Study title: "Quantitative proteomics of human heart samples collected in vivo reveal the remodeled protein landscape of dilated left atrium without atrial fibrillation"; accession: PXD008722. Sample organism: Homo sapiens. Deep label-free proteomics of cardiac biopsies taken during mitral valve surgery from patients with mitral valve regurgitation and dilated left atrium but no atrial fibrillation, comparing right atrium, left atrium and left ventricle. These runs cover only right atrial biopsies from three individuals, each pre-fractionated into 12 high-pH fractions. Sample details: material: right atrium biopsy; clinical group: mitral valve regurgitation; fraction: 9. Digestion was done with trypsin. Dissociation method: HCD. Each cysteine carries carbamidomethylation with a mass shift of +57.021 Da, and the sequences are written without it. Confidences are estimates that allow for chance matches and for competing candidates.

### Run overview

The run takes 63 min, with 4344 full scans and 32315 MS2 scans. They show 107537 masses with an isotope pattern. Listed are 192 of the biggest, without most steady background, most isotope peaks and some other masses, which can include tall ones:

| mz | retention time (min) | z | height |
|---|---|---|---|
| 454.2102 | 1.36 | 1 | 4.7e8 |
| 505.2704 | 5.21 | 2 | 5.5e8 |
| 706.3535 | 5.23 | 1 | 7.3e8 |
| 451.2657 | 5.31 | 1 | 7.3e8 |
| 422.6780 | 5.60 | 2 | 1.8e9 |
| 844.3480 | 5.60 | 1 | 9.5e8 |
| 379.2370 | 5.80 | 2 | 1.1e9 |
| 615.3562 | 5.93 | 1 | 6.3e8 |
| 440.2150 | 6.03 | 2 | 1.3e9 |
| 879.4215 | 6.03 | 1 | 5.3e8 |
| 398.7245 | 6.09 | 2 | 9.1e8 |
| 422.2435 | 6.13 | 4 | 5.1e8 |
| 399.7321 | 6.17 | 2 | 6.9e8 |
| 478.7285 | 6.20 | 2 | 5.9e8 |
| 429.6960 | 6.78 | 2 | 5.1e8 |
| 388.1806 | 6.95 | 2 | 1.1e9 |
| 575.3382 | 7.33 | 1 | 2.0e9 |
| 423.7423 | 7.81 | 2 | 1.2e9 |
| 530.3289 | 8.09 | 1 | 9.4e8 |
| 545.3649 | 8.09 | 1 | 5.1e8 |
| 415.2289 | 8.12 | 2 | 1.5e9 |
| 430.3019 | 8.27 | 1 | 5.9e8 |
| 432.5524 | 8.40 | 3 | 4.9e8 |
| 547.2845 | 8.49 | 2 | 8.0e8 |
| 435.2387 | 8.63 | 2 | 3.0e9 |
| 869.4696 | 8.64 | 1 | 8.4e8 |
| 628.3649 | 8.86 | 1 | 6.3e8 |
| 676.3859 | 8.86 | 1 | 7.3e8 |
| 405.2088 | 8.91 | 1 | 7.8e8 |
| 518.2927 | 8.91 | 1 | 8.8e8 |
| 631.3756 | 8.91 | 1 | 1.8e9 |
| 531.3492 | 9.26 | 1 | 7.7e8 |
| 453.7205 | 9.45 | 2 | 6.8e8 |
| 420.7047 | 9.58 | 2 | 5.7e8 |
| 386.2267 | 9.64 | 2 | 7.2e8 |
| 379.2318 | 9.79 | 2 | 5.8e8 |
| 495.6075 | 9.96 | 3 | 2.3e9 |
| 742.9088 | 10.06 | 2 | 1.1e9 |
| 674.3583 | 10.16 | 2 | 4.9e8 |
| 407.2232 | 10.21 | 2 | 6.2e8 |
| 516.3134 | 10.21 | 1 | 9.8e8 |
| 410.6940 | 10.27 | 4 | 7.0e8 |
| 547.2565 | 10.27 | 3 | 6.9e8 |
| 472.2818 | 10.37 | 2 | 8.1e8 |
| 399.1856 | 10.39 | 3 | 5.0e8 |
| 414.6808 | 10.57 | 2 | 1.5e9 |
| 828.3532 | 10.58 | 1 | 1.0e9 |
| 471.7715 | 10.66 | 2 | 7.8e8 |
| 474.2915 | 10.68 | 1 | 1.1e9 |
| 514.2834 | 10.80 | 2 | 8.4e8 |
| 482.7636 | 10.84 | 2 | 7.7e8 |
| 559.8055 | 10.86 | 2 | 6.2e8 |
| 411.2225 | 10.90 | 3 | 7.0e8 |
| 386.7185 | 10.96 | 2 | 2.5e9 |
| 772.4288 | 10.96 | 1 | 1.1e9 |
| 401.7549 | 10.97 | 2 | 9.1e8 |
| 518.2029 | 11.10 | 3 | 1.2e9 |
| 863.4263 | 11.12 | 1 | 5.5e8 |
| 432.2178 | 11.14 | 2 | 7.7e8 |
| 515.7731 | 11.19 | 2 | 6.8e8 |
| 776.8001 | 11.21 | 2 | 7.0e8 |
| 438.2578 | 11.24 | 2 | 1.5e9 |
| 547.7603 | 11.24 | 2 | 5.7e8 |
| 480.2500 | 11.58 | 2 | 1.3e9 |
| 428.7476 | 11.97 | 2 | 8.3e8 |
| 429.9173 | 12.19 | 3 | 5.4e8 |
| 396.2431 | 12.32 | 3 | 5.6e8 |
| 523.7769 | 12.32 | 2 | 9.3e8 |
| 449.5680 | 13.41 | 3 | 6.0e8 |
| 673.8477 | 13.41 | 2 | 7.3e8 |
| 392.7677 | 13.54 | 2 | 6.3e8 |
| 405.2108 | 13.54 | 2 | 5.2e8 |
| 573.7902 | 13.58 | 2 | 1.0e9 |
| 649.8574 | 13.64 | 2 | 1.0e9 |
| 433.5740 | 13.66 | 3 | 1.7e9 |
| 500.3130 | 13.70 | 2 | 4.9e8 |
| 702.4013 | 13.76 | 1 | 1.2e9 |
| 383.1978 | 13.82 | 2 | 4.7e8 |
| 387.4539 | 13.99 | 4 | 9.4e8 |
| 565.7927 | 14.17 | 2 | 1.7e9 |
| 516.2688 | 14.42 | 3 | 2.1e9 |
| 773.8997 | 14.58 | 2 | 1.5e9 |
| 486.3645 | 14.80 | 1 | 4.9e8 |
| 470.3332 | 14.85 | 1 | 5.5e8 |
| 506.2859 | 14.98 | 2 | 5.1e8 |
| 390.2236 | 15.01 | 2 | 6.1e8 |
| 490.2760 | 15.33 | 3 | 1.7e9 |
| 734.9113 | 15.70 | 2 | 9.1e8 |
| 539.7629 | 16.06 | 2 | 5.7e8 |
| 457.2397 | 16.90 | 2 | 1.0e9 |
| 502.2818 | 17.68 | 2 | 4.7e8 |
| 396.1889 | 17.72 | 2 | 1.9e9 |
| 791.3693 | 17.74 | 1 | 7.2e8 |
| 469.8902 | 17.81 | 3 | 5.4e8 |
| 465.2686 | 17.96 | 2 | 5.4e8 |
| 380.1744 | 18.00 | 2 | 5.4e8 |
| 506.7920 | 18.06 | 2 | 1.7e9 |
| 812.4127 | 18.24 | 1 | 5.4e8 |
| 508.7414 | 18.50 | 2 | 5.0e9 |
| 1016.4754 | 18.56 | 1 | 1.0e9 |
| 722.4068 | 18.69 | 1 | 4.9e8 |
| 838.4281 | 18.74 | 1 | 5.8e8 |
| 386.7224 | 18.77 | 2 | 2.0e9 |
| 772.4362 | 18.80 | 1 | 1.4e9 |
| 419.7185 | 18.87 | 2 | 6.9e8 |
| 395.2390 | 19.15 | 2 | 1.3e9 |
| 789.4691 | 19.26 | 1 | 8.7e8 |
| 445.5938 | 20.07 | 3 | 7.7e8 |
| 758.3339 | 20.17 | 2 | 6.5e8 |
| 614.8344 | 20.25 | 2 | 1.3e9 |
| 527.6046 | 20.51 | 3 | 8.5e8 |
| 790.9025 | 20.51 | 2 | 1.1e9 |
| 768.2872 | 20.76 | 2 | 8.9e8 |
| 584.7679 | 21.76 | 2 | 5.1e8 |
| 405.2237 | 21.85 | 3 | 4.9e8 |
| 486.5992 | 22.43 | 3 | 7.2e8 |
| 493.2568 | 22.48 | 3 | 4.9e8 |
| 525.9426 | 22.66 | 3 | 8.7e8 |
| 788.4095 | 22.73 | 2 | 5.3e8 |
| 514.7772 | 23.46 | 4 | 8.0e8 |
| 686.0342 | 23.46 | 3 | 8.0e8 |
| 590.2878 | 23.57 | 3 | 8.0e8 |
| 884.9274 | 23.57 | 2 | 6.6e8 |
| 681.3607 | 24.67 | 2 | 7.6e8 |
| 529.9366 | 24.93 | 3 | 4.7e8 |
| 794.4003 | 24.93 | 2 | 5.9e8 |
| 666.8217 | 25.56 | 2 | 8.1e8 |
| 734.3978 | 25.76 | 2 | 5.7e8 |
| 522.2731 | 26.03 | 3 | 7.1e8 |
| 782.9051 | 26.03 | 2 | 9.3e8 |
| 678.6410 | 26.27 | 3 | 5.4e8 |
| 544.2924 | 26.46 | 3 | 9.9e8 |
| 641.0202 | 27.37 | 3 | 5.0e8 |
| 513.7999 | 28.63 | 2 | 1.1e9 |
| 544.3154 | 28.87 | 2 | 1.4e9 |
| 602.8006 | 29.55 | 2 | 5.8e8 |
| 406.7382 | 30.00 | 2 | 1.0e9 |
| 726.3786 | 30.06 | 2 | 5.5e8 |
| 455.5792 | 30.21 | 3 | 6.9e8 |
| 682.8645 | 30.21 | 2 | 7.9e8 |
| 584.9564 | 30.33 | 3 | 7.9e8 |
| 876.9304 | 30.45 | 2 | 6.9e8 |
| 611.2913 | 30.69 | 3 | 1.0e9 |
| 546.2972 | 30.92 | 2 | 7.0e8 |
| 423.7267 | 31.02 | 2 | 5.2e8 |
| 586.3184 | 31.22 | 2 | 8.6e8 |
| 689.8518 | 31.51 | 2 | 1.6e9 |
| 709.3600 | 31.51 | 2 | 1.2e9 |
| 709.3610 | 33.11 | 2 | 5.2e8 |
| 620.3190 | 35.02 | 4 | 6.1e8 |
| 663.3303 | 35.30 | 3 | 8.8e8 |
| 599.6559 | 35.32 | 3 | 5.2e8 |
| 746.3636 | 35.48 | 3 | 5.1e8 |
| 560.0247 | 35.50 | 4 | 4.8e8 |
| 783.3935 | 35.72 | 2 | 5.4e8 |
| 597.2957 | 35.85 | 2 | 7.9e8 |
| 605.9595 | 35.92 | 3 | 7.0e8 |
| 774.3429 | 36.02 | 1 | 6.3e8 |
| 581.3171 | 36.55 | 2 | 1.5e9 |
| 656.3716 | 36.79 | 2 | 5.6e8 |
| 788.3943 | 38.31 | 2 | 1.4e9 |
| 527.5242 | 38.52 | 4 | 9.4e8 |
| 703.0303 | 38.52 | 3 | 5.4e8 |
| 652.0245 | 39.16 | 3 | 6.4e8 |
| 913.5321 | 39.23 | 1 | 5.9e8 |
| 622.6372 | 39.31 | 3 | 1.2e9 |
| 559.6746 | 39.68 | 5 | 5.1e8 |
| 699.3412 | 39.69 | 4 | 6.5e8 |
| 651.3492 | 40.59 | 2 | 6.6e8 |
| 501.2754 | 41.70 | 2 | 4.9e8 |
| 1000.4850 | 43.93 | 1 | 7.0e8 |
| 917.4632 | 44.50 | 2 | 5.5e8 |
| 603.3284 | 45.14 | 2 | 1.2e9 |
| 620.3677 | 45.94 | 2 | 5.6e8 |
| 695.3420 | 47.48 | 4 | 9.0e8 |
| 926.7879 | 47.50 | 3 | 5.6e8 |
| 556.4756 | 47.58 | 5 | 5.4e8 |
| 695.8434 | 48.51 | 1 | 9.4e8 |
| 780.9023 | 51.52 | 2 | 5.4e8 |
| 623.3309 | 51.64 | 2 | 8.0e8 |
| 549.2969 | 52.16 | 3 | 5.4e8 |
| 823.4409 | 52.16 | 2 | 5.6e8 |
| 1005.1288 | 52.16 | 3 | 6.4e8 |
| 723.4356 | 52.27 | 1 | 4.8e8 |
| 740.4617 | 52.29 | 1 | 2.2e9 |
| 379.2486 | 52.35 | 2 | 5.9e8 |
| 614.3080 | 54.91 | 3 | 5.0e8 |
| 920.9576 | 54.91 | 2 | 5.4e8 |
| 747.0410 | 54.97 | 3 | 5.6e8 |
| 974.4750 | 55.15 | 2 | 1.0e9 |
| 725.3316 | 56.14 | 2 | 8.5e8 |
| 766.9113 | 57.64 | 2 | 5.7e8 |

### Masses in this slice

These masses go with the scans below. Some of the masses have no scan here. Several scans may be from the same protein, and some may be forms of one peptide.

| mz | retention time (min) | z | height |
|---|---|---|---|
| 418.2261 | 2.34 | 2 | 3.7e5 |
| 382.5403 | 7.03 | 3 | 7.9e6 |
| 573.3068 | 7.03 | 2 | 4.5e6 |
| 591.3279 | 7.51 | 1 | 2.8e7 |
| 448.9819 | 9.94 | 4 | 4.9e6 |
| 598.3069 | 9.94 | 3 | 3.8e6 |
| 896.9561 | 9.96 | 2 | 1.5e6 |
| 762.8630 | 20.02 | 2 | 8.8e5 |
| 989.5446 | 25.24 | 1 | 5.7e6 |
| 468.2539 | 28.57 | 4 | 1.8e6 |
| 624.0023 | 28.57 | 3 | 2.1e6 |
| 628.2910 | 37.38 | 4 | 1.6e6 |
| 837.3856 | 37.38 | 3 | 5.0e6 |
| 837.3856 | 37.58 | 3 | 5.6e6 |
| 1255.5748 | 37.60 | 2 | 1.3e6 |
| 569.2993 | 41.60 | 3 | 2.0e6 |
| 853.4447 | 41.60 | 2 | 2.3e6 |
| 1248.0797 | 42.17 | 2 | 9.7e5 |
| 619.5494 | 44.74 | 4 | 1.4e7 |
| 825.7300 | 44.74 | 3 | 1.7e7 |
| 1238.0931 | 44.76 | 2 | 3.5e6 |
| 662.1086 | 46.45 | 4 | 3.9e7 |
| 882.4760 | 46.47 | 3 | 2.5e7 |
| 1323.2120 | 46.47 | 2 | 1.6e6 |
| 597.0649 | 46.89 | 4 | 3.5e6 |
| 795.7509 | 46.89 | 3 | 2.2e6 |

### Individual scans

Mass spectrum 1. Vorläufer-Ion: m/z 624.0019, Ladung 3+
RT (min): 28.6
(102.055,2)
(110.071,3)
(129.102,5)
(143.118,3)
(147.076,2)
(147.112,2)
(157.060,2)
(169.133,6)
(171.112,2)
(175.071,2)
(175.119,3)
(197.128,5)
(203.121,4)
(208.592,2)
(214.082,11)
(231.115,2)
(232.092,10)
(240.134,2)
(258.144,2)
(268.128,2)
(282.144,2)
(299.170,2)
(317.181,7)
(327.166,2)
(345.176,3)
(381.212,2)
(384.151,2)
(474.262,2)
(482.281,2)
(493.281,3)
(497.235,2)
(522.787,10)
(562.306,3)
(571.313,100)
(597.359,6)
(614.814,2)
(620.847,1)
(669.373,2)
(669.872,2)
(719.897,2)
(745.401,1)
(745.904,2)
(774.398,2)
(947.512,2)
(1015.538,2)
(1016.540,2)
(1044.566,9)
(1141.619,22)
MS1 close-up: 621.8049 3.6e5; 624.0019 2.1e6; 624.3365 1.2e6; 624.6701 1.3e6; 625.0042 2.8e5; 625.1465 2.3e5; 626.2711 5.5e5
Marked peaks: [(110.071, "Imm-H"), (143.118, "internal-GL-CO"), (147.076, "a(2)"), (157.060, "b(2)-H2O"), (169.133, "internal-PV-CO"), (171.112, "internal-GL"), (175.071, "b(2)"), (175.119, "y(1)"), (197.128, "internal-PV"), (214.082, "b(3)-H2O"), (232.092, "b(3)"), (240.134, "internal-SGL-H2O"), (258.144, "internal-SGL"), (282.144, "internal-PPS"), (317.181, "a(4)"), (327.166, "b(4)-H2O"), (345.176, "b(4)"), (381.212, "internal-VPPS"), (474.262, "y(9) 2+"), (482.281, "y(4)"), (522.787, "y(10) 2+"), (562.306, "y(11)-H2O 2+"), (571.313, "y(11) 2+"), (620.847, "y(12) 2+"), (669.373, "y(13) 2+"), (669.872, "y(13) 2+ iso1"), (719.897, "y(14) 2+"), (947.512, "y(9)"), (1044.566, "y(10)"), (1141.619, "y(11)")]
Interpretation: SSGLSTPVPPSAGHLAHVR
Conf.: firm
Could also be: none found
Source protein: KN motif and ankyrin repeat domain-containing protein 2 (KANK2, Q63ZY3)

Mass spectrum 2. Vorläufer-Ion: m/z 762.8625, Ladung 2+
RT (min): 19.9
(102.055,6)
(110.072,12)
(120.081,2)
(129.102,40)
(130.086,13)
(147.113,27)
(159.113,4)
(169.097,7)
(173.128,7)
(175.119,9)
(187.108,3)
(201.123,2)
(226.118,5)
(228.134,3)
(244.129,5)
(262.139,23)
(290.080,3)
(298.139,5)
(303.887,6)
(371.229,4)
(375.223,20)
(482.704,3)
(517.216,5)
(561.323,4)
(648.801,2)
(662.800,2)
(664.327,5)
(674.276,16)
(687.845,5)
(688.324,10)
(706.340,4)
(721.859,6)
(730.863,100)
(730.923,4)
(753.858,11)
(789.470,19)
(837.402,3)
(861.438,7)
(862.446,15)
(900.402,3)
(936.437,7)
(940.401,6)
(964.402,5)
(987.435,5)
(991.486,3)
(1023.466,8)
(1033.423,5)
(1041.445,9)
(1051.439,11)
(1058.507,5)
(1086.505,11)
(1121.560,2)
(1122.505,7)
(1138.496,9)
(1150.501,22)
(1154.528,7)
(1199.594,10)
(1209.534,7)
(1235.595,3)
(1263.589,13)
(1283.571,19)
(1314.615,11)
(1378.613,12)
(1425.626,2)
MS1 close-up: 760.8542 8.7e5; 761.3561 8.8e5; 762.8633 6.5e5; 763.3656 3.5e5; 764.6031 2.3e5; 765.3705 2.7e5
Marked peaks: [(102.055, "Imm-E"), (129.102, "y(1)-H2O"), (130.086, "y(1)-NH3"), (147.113, "y(1)"), (173.128, "a(2)"), (201.123, "b(2)"), (244.129, "y(2)-H2O"), (262.139, "y(2)"), (375.223, "y(3)"), (482.704, "b(8) 2+"), (517.216, "b(9)-H2O 2+"), (561.323, "y(5)"), (662.800, "y(11) 2+"), (688.324, "b(6)"), (730.863, "prec-CH4SO 2+"), (753.858, "prec-H2O 2+"), (837.402, "y(7)"), (900.402, "b(8)-CH4SO"), (964.402, "b(8)"), (987.435, "b(9)-CH4SO"), (1033.423, "b(9)-H2O"), (1051.439, "b(9)"), (1086.505, "b(10)-CH4SO"), (1122.505, "a(10)"), (1150.501, "b(10)"), (1199.594, "b(11)-CH4SO"), (1235.595, "a(11)"), (1263.589, "b(11)"), (1314.615, "b(12)-CH4SO"), (1378.613, "b(12)")]
Interpretation: SLSREDM(ox)ESVLDK
Conf.: firm
Could also be: none found
Source protein: Signal recognition particle receptor subunit alpha (SRPRA, P08240)

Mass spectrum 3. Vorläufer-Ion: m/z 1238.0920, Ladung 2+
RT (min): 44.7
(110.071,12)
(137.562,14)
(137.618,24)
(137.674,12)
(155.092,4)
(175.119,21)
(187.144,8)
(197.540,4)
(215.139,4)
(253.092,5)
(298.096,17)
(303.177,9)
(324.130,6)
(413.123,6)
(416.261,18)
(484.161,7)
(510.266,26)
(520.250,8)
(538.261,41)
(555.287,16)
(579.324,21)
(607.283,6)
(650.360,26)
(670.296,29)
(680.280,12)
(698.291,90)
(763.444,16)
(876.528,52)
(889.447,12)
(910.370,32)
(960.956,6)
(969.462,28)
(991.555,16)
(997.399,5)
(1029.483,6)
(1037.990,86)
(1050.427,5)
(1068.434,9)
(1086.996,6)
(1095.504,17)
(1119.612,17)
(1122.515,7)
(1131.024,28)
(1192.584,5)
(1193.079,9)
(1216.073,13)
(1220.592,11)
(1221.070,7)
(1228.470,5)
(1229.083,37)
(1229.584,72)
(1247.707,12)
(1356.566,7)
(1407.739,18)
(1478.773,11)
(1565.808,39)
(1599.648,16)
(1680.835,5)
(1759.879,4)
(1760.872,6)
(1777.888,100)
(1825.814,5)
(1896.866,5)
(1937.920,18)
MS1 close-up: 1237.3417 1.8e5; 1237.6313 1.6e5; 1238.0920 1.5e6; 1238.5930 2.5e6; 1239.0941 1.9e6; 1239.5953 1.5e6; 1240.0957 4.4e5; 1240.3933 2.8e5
Marked peaks: [(110.071, "Imm-H"), (175.119, "y(1)"), (187.144, "a(2)"), (215.139, "b(2)"), (253.092, "internal-DH"), (298.096, "internal-HC"), (303.177, "y(2)"), (324.130, "internal-ADH"), (413.123, "internal-DHC"), (416.261, "y(3)"), (484.161, "internal-ADHC"), (510.266, "a(5)"), (520.250, "b(5)-H2O"), (538.261, "b(5)"), (579.324, "y(4)"), (650.360, "y(5)"), (670.296, "a(6)"), (680.280, "b(6)-H2O"), (698.291, "b(6)"), (763.444, "y(6)"), (876.528, "y(7)"), (889.447, "y(15) 2+"), (910.370, "b(8)"), (960.956, "y(16)-NH3 2+"), (969.462, "y(16) 2+"), (991.555, "y(8)"), (997.399, "b(9)"), (1029.483, "y(17)-NH3 2+"), (1037.990, "y(17) 2+"), (1050.427, "b(10)-H2O"), (1068.434, "b(10)"), (1086.996, "b(19) 2+"), (1095.504, "y(18) 2+"), (1119.612, "y(9)"), (1122.515, "y(19)-NH3 2+"), (1131.024, "y(19) 2+"), (1228.470, "b(11)"), (1229.083, "prec-H2O 2+"), (1229.584, "prec-NH3 2+"), (1247.707, "y(10)"), (1356.566, "b(12)"), (1407.739, "y(11)"), (1478.773, "y(12)"), (1565.808, "y(13)"), (1599.648, "b(14)"), (1680.835, "y(14)"), (1759.879, "y(15)-H2O"), (1760.872, "y(15)-NH3"), (1777.888, "y(15)"), (1825.814, "b(16)"), (1896.866, "b(17)"), (1937.920, "y(16)")]
Interpretation: TIADHCPDSACKQDLLAYLQR
Conf.: firm
Could also be: none found
Source protein: Catenin alpha-1 (CTNNA1, P35221)

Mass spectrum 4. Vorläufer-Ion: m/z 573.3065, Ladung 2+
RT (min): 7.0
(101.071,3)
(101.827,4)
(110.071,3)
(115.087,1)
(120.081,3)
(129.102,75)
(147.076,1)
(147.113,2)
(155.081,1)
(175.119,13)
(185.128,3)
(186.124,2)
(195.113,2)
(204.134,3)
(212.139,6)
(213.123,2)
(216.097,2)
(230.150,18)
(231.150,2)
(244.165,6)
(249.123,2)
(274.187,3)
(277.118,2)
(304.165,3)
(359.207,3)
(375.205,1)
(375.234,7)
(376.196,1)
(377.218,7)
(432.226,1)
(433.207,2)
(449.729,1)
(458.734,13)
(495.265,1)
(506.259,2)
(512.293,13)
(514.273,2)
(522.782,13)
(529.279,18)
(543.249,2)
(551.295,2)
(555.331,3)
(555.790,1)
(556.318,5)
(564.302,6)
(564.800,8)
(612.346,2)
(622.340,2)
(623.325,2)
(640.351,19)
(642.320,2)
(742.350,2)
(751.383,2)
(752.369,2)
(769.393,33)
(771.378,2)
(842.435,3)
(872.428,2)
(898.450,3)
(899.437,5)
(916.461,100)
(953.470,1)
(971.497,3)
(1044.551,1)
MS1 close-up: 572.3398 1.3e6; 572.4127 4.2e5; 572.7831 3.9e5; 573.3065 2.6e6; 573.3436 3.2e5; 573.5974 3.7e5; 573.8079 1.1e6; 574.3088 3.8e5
Marked peaks: [(101.071, "Imm-Q"), (110.071, "Imm-H"), (120.081, "Imm-F"), (175.119, "y(1)"), (212.139, "b(2)-H2O"), (213.123, "b(2)-NH3"), (230.150, "b(2)"), (249.123, "internal-FE-CO"), (274.187, "y(2)"), (277.118, "internal-FE"), (359.207, "b(3)-H2O"), (375.234, "y(3)"), (376.196, "y(6)-H2O 2+"), (377.218, "b(3)"), (449.729, "y(7)-H2O 2+"), (458.734, "y(7) 2+"), (495.265, "y(4)-NH3"), (506.259, "b(4)"), (512.293, "y(4)"), (514.273, "y(8)-NH3 2+"), (522.782, "y(8) 2+"), (564.302, "prec-H2O 2+"), (564.800, "prec-H2O 2+ iso1"), (622.340, "y(5)-H2O"), (623.325, "y(5)-NH3"), (640.351, "y(5)"), (751.383, "y(6)-H2O"), (752.369, "y(6)-NH3"), (769.393, "y(6)"), (771.378, "b(6)"), (872.428, "b(7)"), (898.450, "y(7)-H2O"), (899.437, "y(7)-NH3"), (916.461, "y(7)"), (971.497, "b(8)"), (1044.551, "y(8)")]
Interpretation: TKFEQHTVR
Conf.: firm
Could also be: none found
Source protein: Mitofusin-2 (MFN2, O95140)

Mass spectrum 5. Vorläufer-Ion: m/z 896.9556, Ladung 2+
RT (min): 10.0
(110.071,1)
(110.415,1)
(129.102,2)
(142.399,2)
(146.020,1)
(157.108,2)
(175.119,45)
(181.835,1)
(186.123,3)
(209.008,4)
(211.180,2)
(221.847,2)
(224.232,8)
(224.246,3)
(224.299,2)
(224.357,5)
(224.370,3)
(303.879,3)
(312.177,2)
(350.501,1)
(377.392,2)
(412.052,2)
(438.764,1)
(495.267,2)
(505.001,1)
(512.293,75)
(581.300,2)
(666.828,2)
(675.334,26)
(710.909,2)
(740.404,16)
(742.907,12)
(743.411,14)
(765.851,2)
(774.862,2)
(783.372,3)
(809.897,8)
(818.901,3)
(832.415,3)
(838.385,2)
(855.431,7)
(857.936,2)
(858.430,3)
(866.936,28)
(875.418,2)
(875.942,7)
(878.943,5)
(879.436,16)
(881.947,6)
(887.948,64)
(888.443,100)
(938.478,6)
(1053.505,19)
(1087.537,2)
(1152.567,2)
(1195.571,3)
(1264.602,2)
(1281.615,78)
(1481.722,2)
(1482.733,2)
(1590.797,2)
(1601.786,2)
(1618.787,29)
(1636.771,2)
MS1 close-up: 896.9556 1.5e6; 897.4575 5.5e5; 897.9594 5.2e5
Marked peaks: [(110.071, "Imm-H"), (157.108, "y(1)-H2O"), (175.119, "y(1)"), (312.177, "y(2)"), (495.267, "y(4)-NH3"), (512.293, "y(4)"), (581.300, "b(5)"), (666.828, "y(12)-NH3 2+"), (675.334, "y(12) 2+"), (740.404, "y(6)"), (774.862, "y(14)-NH3 2+"), (783.372, "y(14) 2+"), (809.897, "b(15) 2+"), (855.431, "y(7)"), (887.948, "prec-H2O 2+"), (888.443, "prec-NH3 2+"), (938.478, "b(9)"), (1053.505, "b(10)"), (1195.571, "y(11)-NH3"), (1281.615, "b(12)"), (1481.722, "b(14)"), (1482.733, "b(14) iso1"), (1590.797, "a(15)"), (1618.787, "b(15)")]
Interpretation: KVSEHSGGRDLDSLHR
Conf.: firm
Could also be: none found
Source protein: Thioredoxin domain-containing protein 5 (TXNDC5, Q8NBS9)

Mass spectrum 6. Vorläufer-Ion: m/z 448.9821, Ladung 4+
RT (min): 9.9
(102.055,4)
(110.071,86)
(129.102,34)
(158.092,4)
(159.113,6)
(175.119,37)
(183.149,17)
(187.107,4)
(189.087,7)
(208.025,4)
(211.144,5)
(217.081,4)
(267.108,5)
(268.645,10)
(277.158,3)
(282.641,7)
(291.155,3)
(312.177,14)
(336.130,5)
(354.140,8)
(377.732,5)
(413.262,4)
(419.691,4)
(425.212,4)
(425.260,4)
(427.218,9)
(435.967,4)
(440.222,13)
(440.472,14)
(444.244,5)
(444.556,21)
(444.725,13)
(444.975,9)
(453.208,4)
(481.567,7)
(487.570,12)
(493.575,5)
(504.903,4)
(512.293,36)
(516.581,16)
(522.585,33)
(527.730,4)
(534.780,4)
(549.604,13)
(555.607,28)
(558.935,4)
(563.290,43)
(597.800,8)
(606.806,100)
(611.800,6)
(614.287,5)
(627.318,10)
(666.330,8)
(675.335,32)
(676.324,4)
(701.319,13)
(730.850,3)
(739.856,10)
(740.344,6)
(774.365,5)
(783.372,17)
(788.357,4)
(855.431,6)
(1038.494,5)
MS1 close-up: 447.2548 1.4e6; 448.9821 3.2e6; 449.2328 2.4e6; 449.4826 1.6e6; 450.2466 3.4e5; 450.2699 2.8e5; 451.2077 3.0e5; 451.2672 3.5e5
The same neutral mass as scan 5, in a different charge state and at about the same time. Recurring here: scan 5's y(1), y(2), y(4), y(7), y(12) 2+ and y(14) 2+.
Marked peaks: [(102.055, "Imm-E"), (110.071, "Imm-H"), (158.092, "y(1)-NH3"), (159.113, "internal-VS-CO"), (175.119, "y(1)"), (187.107, "internal-VS"), (189.087, "internal-SE-CO"), (211.144, "b(2)-NH3"), (217.081, "internal-SE"), (267.108, "internal-EH"), (282.641, "b(5)-NH3 2+"), (291.155, "b(5) 2+"), (312.177, "y(2)"), (336.130, "internal-SEH-H2O"), (354.140, "internal-SEH"), (425.260, "y(3)"), (427.218, "b(4)-NH3"), (444.244, "b(4)"), (444.725, "prec-NH3 4+"), (444.975, "prec-NH3 4+ iso1"), (453.208, "internal-VSEH"), (493.575, "y(13) 3+"), (512.293, "y(4)"), (522.585, "y(14) 3+"), (534.780, "y(9) 2+"), (555.607, "y(15) 3+"), (563.290, "y(10) 2+"), (597.800, "y(11)-H2O 2+"), (606.806, "y(11) 2+"), (627.318, "y(5)"), (666.330, "y(12)-H2O 2+"), (675.335, "y(12) 2+"), (730.850, "y(13)-H2O 2+"), (739.856, "y(13) 2+"), (774.365, "y(14)-H2O 2+"), (783.372, "y(14) 2+"), (855.431, "y(7)")]
Interpretation: KVSEHSGGRDLDSLHR
Conf.: firm
Could also be: none found
Source protein: Thioredoxin domain-containing protein 5 (TXNDC5, Q8NBS9)

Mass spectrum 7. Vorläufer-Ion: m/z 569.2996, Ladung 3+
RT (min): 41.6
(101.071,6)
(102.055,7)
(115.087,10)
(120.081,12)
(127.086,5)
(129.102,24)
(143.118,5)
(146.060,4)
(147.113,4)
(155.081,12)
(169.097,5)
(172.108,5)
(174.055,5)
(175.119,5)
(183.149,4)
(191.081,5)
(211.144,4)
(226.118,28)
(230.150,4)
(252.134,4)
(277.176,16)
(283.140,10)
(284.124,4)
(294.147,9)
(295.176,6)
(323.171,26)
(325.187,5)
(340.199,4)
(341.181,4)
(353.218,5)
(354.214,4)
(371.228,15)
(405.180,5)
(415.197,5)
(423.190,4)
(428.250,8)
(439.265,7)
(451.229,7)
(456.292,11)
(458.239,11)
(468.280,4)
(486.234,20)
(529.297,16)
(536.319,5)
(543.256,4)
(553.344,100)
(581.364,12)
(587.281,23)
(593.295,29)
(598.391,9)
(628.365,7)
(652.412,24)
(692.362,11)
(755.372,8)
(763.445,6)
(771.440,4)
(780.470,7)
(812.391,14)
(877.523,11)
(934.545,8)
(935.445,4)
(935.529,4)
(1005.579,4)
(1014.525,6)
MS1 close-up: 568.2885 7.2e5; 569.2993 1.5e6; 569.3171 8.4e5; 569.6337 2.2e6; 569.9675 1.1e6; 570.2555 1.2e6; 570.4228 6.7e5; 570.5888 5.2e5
Marked peaks: [(102.055, "Imm-E"), (129.102, "y(1)-H2O"), (147.113, "y(1)"), (230.150, "y(2)-CH4SO"), (294.147, "y(2)"), (353.218, "b(3)-H2O"), (371.228, "b(3)"), (405.180, "y(3)-H2O"), (423.190, "y(3)"), (468.280, "b(4)"), (529.297, "y(5)-CH4SO"), (581.364, "b(5)"), (593.295, "y(5)"), (628.365, "y(6)-CH4SO"), (692.362, "y(6)"), (771.440, "b(6)"), (935.445, "y(8)"), (1014.525, "b(8)")]
Interpretation: KLEPIW(kyn)NEVGLEM(ox)K
Conf.: good
Could also be: none found
Source protein: Protein disulfide-isomerase TMX3 (TMX3, Q96JJ7)

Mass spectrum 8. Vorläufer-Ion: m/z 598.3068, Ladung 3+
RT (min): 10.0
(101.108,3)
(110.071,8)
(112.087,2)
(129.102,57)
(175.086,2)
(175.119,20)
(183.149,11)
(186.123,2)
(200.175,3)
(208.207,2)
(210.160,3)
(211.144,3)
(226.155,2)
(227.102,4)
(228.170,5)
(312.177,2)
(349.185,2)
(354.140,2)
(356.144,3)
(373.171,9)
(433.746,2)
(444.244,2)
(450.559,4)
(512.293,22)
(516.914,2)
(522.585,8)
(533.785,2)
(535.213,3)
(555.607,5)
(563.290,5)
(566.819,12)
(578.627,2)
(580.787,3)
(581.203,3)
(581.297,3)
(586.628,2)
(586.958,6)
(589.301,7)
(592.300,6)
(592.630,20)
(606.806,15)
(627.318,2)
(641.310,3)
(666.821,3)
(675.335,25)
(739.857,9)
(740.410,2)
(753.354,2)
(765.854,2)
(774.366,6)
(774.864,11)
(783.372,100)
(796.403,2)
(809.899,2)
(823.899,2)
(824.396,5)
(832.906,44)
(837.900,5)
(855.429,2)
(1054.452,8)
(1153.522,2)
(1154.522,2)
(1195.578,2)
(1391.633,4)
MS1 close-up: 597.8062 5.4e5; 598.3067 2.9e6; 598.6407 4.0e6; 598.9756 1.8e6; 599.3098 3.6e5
The same neutral mass as scan 6, at another charge and at about the same time. Shared peaks include that scan's y(7), y(10) 2+, y(11) 2+, y(12) 2+, y(13) 2+, y(14) 2+, y(14) 3+ and y(15) 3+.
Marked peaks: [(101.108, "a(1)"), (110.071, "Imm-H"), (112.087, "Imm-R-NH3"), (175.119, "y(1)"), (200.175, "a(2)"), (210.160, "b(2)-H2O"), (211.144, "b(2)-NH3"), (228.170, "b(2)"), (312.177, "y(2)"), (354.140, "internal-SEH"), (444.244, "b(4)"), (512.293, "y(4)"), (522.585, "y(14) 3+"), (555.607, "y(15) 3+"), (563.290, "y(10) 2+"), (581.297, "b(5)"), (592.300, "prec-H2O 3+"), (592.630, "prec-NH3 3+"), (606.806, "y(11) 2+"), (627.318, "y(5)"), (641.310, "b(12) 2+"), (666.821, "y(12)-NH3 2+"), (675.335, "y(12) 2+"), (739.857, "y(13) 2+"), (740.410, "y(6)"), (774.366, "y(14)-H2O 2+"), (774.864, "y(14)-NH3 2+"), (783.372, "y(14) 2+"), (809.899, "b(15) 2+"), (823.899, "y(15)-H2O 2+"), (824.396, "y(15)-NH3 2+"), (832.906, "y(15) 2+"), (855.429, "y(7)"), (1195.578, "y(11)-NH3")]
Interpretation: KVSEHSGGRDLDSLHR
Conf.: firm
Could also be: none found
Source protein: Thioredoxin domain-containing protein 5 (TXNDC5, Q8NBS9)

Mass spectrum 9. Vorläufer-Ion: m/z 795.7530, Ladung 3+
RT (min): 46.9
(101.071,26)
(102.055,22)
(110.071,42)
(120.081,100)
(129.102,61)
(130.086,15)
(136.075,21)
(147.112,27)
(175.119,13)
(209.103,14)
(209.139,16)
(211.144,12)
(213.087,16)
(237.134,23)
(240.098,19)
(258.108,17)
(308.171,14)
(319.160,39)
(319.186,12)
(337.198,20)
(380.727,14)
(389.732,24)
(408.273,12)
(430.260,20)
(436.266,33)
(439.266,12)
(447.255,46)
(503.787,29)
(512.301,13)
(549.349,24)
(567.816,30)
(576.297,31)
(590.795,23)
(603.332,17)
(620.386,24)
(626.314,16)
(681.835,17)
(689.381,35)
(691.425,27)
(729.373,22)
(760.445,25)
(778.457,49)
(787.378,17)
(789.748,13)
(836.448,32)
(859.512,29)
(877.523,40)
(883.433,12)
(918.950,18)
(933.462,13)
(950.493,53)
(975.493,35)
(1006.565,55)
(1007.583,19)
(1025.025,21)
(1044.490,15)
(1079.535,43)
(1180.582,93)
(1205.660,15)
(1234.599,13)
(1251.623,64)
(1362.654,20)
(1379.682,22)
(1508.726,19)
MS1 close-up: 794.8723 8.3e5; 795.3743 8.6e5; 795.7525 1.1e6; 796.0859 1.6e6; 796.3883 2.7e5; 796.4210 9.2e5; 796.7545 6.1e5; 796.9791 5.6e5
Marked peaks: [(101.071, "Imm-Q"), (102.055, "Imm-E"), (110.071, "Imm-H"), (120.081, "Imm-F"), (129.102, "y(1)-H2O"), (130.086, "y(1)-NH3"), (147.112, "y(1)"), (209.103, "internal-AH"), (209.139, "internal-HV-CO"), (237.134, "internal-HV"), (240.098, "internal-EQ-H2O"), (258.108, "internal-EQ"), (308.171, "internal-AHV"), (319.160, "y(3)"), (319.186, "b(3)-H2O"), (337.198, "b(3)"), (380.727, "b(8)-H2O 2+"), (389.732, "b(8) 2+"), (408.273, "a(4)"), (430.260, "b(9)-H2O 2+"), (436.266, "b(4)"), (439.266, "b(9) 2+"), (447.255, "y(4)"), (503.787, "b(10) 2+"), (549.349, "b(5)"), (567.816, "b(11) 2+"), (576.297, "y(5)"), (590.795, "y(10) 2+"), (603.332, "b(12) 2+"), (620.386, "b(6)"), (626.314, "y(11) 2+"), (681.835, "y(12)-NH3 2+"), (689.381, "y(6)"), (691.425, "b(7)"), (729.373, "y(20) 3+"), (760.445, "b(8)-H2O"), (778.457, "b(8)"), (789.748, "prec-H2O 3+"), (836.448, "y(7)"), (859.512, "b(9)-H2O"), (877.523, "b(9)"), (883.433, "y(16) 2+"), (918.950, "y(17) 2+"), (933.462, "y(8)-NH3"), (950.493, "y(8)"), (975.493, "y(18) 2+"), (1006.565, "b(10)"), (1025.025, "y(19) 2+"), (1079.535, "y(9)"), (1180.582, "y(10)"), (1205.660, "b(12)"), (1234.599, "y(11)-NH3"), (1251.623, "y(11)"), (1362.654, "y(12)-NH3"), (1379.682, "y(12)"), (1508.726, "y(13)")]
Interpretation: KAHVLAASVEQATENFLEKGDK
Conf.: firm
Could also be: none found
Source protein: Catenin alpha-1 (CTNNA1, P35221)

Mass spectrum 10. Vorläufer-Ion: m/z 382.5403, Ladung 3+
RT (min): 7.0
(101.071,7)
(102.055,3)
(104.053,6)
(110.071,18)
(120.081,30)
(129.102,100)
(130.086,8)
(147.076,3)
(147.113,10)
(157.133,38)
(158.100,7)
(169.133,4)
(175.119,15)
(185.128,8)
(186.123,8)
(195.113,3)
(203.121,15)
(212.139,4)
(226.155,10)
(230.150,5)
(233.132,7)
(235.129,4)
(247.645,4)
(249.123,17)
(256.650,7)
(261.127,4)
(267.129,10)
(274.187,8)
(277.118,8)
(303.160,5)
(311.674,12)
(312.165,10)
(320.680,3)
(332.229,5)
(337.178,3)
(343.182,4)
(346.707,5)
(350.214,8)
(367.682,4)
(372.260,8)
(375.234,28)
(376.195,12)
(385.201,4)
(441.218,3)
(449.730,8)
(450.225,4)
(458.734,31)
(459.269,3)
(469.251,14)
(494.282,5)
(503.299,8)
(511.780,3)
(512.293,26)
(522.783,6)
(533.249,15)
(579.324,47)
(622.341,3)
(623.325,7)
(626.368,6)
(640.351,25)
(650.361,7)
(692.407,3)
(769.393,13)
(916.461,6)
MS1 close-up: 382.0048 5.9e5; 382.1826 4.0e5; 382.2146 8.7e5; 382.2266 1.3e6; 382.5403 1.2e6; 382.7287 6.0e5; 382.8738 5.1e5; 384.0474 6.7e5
Same neutral mass as scan 4, at another charge and at about the same time. Recurring here: scan 4's y(2), y(3), y(4), y(5), y(6), y(7), y(7) 2+ and y(8) 2+.
Marked peaks: [(101.071, "Imm-Q"), (102.055, "Imm-E"), (110.071, "Imm-H"), (120.081, "Imm-F"), (175.119, "y(1)"), (212.139, "b(2)-H2O"), (230.150, "b(2)"), (247.645, "y(4)-H2O 2+"), (249.123, "internal-FE-CO"), (256.650, "y(4) 2+"), (274.187, "y(2)"), (277.118, "internal-FE"), (311.674, "y(5)-H2O 2+"), (312.165, "y(5)-NH3 2+"), (320.680, "y(5) 2+"), (375.234, "y(3)"), (376.195, "y(6)-H2O 2+"), (385.201, "y(6) 2+"), (449.730, "y(7)-H2O 2+"), (450.225, "y(7)-NH3 2+"), (458.734, "y(7) 2+"), (494.282, "y(4)-H2O"), (512.293, "y(4)"), (522.783, "y(8) 2+"), (622.341, "y(5)-H2O"), (623.325, "y(5)-NH3"), (640.351, "y(5)"), (769.393, "y(6)"), (916.461, "y(7)")]
Interpretation: TKFEQHTVR
Conf.: firm
Could also be: none found
Source protein: Mitofusin-2 (MFN2, O95140)

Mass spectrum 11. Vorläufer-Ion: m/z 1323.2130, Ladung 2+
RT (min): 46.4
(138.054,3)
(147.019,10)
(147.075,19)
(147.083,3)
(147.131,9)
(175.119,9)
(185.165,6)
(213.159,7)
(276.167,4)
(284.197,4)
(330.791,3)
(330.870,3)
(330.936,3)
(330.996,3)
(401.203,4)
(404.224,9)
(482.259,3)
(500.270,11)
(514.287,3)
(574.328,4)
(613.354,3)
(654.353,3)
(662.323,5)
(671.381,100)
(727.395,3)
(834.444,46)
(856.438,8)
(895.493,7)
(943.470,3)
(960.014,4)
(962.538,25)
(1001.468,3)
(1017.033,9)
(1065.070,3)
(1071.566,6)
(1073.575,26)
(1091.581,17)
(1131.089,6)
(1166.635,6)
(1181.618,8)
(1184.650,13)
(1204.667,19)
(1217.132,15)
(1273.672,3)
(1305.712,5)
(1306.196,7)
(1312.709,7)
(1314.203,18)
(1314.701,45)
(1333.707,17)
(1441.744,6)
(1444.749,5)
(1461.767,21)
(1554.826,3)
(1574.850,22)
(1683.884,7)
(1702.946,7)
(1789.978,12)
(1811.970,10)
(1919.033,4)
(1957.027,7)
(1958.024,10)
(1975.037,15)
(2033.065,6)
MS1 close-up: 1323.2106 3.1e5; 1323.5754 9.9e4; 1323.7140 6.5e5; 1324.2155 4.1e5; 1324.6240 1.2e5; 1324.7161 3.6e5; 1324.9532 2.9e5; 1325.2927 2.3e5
Marked peaks: [(175.119, "y(1)"), (185.165, "a(2)"), (213.159, "b(2)"), (276.167, "y(2)"), (284.197, "b(3)"), (401.203, "internal-IATD"), (404.224, "y(3)"), (482.259, "b(5)-H2O"), (500.270, "b(5)"), (574.328, "y(5)"), (613.354, "b(6)"), (654.353, "y(6)-NH3"), (671.381, "y(6)"), (727.395, "b(7)"), (834.444, "y(7)"), (856.438, "b(8)"), (895.493, "y(15) 2+"), (943.470, "b(9)"), (960.014, "y(16) 2+"), (962.538, "y(8)"), (1017.033, "y(17) 2+"), (1071.566, "b(10)"), (1073.575, "y(18) 2+"), (1091.581, "y(9)"), (1131.089, "y(19) 2+"), (1166.635, "b(11)-H2O"), (1181.618, "y(20) 2+"), (1184.650, "b(11)"), (1204.667, "y(10)"), (1217.132, "y(21) 2+"), (1273.672, "y(22) 2+"), (1312.709, "b(12)"), (1314.203, "prec-H2O 2+"), (1314.701, "prec-NH3 2+"), (1333.707, "y(11)"), (1441.744, "b(13)"), (1444.749, "y(12)-NH3"), (1461.767, "y(12)"), (1554.826, "b(14)"), (1574.850, "y(13)"), (1683.884, "b(15)"), (1702.946, "y(14)"), (1789.978, "y(15)"), (1811.970, "b(16)"), (1919.033, "y(16)"), (1957.027, "b(17)-H2O"), (1958.024, "b(17)-NH3"), (1975.037, "b(17)"), (2033.065, "y(17)")]
Interpretation: VIATDINESKLQELEKYPGIQTR
Conf.: firm
Could also be: none found
Source protein: Dehydrogenase/reductase SDR family member 6 (BDH2, Q9BUT1)

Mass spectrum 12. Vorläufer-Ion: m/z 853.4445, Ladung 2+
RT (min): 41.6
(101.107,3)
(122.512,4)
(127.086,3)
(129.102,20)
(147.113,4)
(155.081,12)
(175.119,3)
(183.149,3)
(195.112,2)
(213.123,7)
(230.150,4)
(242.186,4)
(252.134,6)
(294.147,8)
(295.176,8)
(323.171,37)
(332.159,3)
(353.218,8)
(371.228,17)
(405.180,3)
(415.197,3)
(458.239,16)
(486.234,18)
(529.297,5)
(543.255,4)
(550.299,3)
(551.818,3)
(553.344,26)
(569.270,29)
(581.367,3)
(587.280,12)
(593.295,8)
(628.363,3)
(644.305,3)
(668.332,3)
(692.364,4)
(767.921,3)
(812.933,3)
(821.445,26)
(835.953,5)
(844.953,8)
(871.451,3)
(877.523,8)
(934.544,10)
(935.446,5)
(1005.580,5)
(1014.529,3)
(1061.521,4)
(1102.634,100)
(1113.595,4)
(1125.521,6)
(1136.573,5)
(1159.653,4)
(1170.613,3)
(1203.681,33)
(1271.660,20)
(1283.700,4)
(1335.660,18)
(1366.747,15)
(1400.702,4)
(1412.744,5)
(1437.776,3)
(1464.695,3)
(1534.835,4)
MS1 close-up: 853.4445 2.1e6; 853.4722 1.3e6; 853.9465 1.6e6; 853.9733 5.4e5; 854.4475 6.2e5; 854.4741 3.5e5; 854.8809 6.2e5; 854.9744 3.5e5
Same neutral mass as scan 7, at another charge and at about the same time. The peaks in common include that scan's b(3), b(5), b(8), y(1), y(2), y(5), y(6) and y(8).
Marked peaks: [(101.107, "a(1)"), (129.102, "y(1)-H2O"), (147.113, "y(1)"), (230.150, "y(2)-CH4SO"), (242.186, "b(2)"), (294.147, "y(2)"), (353.218, "b(3)-H2O"), (371.228, "b(3)"), (405.180, "y(3)-H2O"), (529.297, "y(5)-CH4SO"), (581.367, "b(5)"), (593.295, "y(5)"), (628.363, "y(6)-CH4SO"), (668.332, "y(11) 2+"), (692.364, "y(6)"), (821.445, "prec-CH4SO 2+"), (871.451, "y(8)-CH4SO"), (935.446, "y(8)"), (1014.529, "b(8)"), (1061.521, "y(9)-CH4SO"), (1113.595, "b(9)"), (1125.521, "y(9)"), (1170.613, "b(10)"), (1271.660, "y(11)-CH4SO"), (1283.700, "b(11)"), (1335.660, "y(11)"), (1400.702, "y(12)-CH4SO"), (1412.744, "b(12)"), (1464.695, "y(12)")]
Interpretation: KLEPIW(kyn)NEVGLEM(ox)K
Conf.: good
Could also be: none found
Source protein: Protein disulfide-isomerase TMX3 (TMX3, Q96JJ7)

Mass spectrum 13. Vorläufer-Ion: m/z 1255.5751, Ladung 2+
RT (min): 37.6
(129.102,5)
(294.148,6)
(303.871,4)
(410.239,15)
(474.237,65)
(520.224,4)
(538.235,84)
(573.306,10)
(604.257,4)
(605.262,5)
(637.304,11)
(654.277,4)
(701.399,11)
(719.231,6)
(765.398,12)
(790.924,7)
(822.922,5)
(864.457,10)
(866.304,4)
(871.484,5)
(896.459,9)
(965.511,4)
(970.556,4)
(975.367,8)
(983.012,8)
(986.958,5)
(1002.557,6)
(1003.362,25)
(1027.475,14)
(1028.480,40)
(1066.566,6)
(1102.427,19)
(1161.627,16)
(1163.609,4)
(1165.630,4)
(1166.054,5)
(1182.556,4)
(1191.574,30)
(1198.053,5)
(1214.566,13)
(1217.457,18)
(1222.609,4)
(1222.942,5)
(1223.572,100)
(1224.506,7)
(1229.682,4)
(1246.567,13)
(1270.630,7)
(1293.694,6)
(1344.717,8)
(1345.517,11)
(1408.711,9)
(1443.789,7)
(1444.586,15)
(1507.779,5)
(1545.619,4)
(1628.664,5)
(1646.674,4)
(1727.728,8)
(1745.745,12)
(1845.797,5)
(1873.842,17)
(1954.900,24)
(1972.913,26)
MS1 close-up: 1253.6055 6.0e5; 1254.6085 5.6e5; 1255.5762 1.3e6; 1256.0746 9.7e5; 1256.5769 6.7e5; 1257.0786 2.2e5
Marked peaks: [(129.102, "y(1)-H2O"), (294.148, "y(2)"), (474.237, "y(4)-CH4SO"), (520.224, "y(4)-H2O"), (538.235, "y(4)"), (573.306, "y(5)-CH4SO"), (637.304, "y(5)"), (701.399, "y(6)-CH4SO"), (719.231, "b(6)"), (765.398, "y(6)"), (790.924, "y(14)-CH4SO 2+"), (822.922, "y(14) 2+"), (864.457, "y(7)"), (866.304, "b(7)"), (896.459, "y(15) 2+"), (965.511, "y(8)"), (975.367, "a(8)"), (986.958, "b(17) 2+"), (1002.557, "y(9)-CH4SO"), (1003.362, "b(8)"), (1066.566, "y(9)"), (1102.427, "b(9)"), (1165.630, "y(10)"), (1166.054, "y(20)-CH4SO 2+"), (1198.053, "y(20) 2+"), (1217.457, "b(10)"), (1223.572, "prec-CH4SO 2+"), (1229.682, "y(11)-CH4SO"), (1246.567, "prec-H2O 2+"), (1293.694, "y(11)"), (1344.717, "y(12)-CH4SO"), (1345.517, "b(11)"), (1408.711, "y(12)"), (1443.789, "y(13)-CH4SO"), (1444.586, "b(12)"), (1507.779, "y(13)"), (1545.619, "b(13)"), (1628.664, "b(14)-H2O"), (1646.674, "b(14)"), (1727.728, "b(15)-H2O"), (1745.745, "b(15)"), (1873.842, "b(16)"), (1954.900, "b(17)-H2O"), (1972.913, "b(17)")]
Interpretation: DTEEEDFHVDQVTTVKVPM(ox)M(ox)K
Conf.: firm
Could also be: none found
Source protein: Alpha-1-antitrypsin (SERPINA1, P01009)

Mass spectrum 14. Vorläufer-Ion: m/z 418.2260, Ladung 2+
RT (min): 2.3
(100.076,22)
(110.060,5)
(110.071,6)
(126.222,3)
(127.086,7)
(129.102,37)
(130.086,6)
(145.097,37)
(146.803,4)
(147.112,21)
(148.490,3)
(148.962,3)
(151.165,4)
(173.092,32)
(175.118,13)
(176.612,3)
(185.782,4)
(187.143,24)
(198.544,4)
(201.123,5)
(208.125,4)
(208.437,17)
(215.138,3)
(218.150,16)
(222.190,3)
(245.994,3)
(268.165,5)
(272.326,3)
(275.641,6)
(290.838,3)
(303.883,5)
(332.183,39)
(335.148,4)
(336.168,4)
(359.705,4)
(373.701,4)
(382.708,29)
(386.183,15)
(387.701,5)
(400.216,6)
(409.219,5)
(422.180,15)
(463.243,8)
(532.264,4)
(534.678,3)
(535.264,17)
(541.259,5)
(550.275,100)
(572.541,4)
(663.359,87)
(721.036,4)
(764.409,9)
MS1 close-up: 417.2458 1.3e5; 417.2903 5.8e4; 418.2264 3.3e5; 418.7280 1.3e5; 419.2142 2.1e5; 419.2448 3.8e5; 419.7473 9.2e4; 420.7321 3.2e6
Marked peaks: [(145.097, "a(2)"), (173.092, "b(2)"), (175.118, "y(1)"), (187.143, "internal-TL-CO"), (215.138, "internal-TL"), (268.165, "b(3)-H2O"), (275.641, "y(5) 2+"), (332.183, "y(6) 2+"), (373.701, "y(7)-H2O 2+"), (382.708, "y(7) 2+"), (400.216, "b(5)"), (409.219, "prec-H2O 2+"), (550.275, "y(5)"), (663.359, "y(6)"), (764.409, "y(7)")]
Interpretation: ATLGGNFR
Conf.: tentative
Could also be: none found
Source protein: Low-density lipoprotein receptor-related protein 2 (LRP2, P98164), if the peptide is right

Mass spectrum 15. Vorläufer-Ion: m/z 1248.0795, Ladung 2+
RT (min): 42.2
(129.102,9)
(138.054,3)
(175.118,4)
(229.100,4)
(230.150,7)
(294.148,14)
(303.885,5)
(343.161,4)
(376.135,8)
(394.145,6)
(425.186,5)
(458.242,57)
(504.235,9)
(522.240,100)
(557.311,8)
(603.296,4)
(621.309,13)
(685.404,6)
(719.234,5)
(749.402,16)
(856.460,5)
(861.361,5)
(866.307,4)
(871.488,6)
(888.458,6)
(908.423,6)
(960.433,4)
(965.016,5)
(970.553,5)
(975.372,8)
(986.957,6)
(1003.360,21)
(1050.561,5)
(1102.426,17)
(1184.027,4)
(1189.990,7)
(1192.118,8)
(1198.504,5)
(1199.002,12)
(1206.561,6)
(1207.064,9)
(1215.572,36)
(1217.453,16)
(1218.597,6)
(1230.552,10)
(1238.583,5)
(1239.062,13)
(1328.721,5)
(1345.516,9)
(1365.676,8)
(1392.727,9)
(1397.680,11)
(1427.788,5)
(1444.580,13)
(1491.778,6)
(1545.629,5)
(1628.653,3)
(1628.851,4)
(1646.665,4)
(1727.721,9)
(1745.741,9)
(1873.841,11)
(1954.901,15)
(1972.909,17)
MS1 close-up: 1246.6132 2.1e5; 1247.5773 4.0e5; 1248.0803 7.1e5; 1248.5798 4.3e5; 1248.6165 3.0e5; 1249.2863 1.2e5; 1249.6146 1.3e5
Marked peaks: [(129.102, "y(1)-H2O"), (229.100, "internal-PM"), (230.150, "y(2)-CH4SO"), (294.148, "y(2)"), (343.161, "internal-VDQ"), (376.135, "internal-PMM(ox)"), (425.186, "y(3)"), (458.242, "y(4)-CH4SO"), (522.240, "y(4)"), (557.311, "y(5)-CH4SO"), (621.309, "y(5)"), (685.404, "y(6)-CH4SO"), (719.234, "b(6)"), (749.402, "y(6)"), (856.460, "y(15)-CH4SO 2+"), (866.307, "b(7)"), (888.458, "y(15) 2+"), (975.372, "a(8)"), (986.957, "b(17) 2+"), (1003.360, "b(8)"), (1050.561, "y(9)"), (1102.426, "b(9)"), (1215.572, "prec-CH4SO 2+"), (1217.453, "b(10)"), (1239.062, "prec-NH3 2+"), (1328.721, "y(12)-CH4SO"), (1345.516, "b(11)"), (1392.727, "y(12)"), (1427.788, "y(13)-CH4SO"), (1444.580, "b(12)"), (1491.778, "y(13)"), (1545.629, "b(13)"), (1628.653, "b(14)-H2O"), (1628.851, "y(14)"), (1646.665, "b(14)"), (1727.721, "b(15)-H2O"), (1745.741, "b(15)"), (1873.841, "b(16)"), (1954.901, "b(17)-H2O"), (1972.909, "b(17)")]
Interpretation: DTEEEDFHVDQVTTVKVPMM(ox)K via the M+1 peak
Conf.: good
Could also be: none found
Source protein: Alpha-1-antitrypsin (SERPINA1, P01009)

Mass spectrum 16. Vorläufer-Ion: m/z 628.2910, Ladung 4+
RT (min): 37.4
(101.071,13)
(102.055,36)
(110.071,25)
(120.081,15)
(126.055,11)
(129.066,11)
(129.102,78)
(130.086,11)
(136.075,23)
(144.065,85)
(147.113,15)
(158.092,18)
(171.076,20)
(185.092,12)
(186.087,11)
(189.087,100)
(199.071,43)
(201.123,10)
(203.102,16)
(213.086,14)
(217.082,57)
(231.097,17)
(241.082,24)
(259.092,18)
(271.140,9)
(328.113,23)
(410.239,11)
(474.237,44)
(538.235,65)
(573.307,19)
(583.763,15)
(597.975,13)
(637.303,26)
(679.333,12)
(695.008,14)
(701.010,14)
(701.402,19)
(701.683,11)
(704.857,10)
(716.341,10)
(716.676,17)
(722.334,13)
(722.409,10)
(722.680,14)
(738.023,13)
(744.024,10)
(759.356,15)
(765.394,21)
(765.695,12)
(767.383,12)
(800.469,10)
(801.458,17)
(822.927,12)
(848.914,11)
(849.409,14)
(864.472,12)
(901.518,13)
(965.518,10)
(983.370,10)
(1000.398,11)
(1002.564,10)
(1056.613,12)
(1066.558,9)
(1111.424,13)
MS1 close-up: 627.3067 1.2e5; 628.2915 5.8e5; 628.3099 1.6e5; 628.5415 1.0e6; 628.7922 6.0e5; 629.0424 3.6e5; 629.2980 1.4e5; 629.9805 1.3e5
The same neutral mass as scan 13, in a different charge state and at about the same time. The peaks in common include that scan's y(4), y(5), y(6), y(7), y(8), y(9) and y(14) 2+.
Marked peaks: [(101.071, "Imm-Q"), (102.055, "Imm-E"), (110.071, "Imm-H"), (120.081, "Imm-F"), (129.102, "y(1)-H2O"), (130.086, "y(1)-NH3"), (147.113, "y(1)"), (189.087, "a(2)"), (199.071, "b(2)-H2O"), (217.082, "b(2)"), (328.113, "b(3)-H2O"), (474.237, "y(4)-CH4SO"), (538.235, "y(4)"), (573.307, "y(5)-CH4SO"), (597.975, "y(15) 3+"), (637.303, "y(5)"), (679.333, "y(17) 3+"), (701.402, "y(6)-CH4SO"), (704.857, "y(12) 2+"), (722.334, "y(18) 3+"), (765.394, "y(6)"), (800.469, "y(7)-CH4SO"), (822.927, "y(14) 2+"), (864.472, "y(7)"), (901.518, "y(8)-CH4SO"), (965.518, "y(8)"), (1002.564, "y(9)-CH4SO"), (1066.558, "y(9)")]
Interpretation: DTEEEDFHVDQVTTVKVPM(ox)M(ox)K
Conf.: firm
Could also be: none found
Source protein: Alpha-1-antitrypsin (SERPINA1, P01009)

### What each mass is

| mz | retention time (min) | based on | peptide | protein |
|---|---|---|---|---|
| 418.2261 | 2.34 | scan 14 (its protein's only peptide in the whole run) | ATLGGNFR (uncertain) | LRP2, if the peptide is right (rests on one peptide) |
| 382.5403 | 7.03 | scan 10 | TKFEQHTVR | MFN2 |
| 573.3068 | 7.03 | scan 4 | TKFEQHTVR | MFN2 |
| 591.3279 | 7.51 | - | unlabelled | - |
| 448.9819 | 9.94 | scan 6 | KVSEHSGGRDLDSLHR | TXNDC5 |
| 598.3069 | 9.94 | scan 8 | KVSEHSGGRDLDSLHR | TXNDC5 |
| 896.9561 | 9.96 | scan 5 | KVSEHSGGRDLDSLHR | TXNDC5 |
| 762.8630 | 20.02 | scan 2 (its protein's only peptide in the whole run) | SLSREDM(ox)ESVLDK | SRPRA (rests on one peptide) |
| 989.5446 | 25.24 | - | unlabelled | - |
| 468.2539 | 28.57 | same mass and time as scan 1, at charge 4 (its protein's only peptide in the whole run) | SSGLSTPVPPSAGHLAHVR | KANK2 (rests on one peptide) |
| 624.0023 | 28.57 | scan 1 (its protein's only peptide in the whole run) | SSGLSTPVPPSAGHLAHVR | KANK2 (rests on one peptide) |
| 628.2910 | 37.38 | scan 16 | DTEEEDFHVDQVTTVKVPM(ox)M(ox)K | SERPINA1 |
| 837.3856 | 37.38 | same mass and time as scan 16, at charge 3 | DTEEEDFHVDQVTTVKVPM(ox)M(ox)K | SERPINA1 |
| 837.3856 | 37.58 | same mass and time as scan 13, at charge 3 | DTEEEDFHVDQVTTVKVPM(ox)M(ox)K | SERPINA1 |
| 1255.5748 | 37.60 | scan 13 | DTEEEDFHVDQVTTVKVPM(ox)M(ox)K | SERPINA1 |
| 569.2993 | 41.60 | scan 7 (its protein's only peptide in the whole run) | KLEPIW(kyn)NEVGLEM(ox)K | TMX3 (rests on one peptide) |
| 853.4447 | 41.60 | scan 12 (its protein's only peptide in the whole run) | KLEPIW(kyn)NEVGLEM(ox)K | TMX3 (rests on one peptide) |
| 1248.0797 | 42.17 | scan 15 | DTEEEDFHVDQVTTVKVPMM(ox)K via the M+1 peak | SERPINA1 |
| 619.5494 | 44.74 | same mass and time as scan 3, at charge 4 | TIADHCPDSACKQDLLAYLQR | CTNNA1 |
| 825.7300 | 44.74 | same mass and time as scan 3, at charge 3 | TIADHCPDSACKQDLLAYLQR | CTNNA1 |
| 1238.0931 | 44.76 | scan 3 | TIADHCPDSACKQDLLAYLQR | CTNNA1 |
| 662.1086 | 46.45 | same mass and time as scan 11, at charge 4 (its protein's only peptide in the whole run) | VIATDINESKLQELEKYPGIQTR | BDH2 (rests on one peptide) |
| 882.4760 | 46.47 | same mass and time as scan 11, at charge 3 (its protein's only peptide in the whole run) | VIATDINESKLQELEKYPGIQTR | BDH2 (rests on one peptide) |
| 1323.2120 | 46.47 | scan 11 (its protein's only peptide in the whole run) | VIATDINESKLQELEKYPGIQTR | BDH2 (rests on one peptide) |
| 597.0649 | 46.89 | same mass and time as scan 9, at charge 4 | KAHVLAASVEQATENFLEKGDK | CTNNA1 |
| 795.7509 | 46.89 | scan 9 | KAHVLAASVEQATENFLEKGDK | CTNNA1 |

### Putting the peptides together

- Scans 3 and 9: 2 peptides of Catenin alpha-1 (CTNNA1, P35221). These scans cover residues 57-78 and 762-782 of its 906 residues.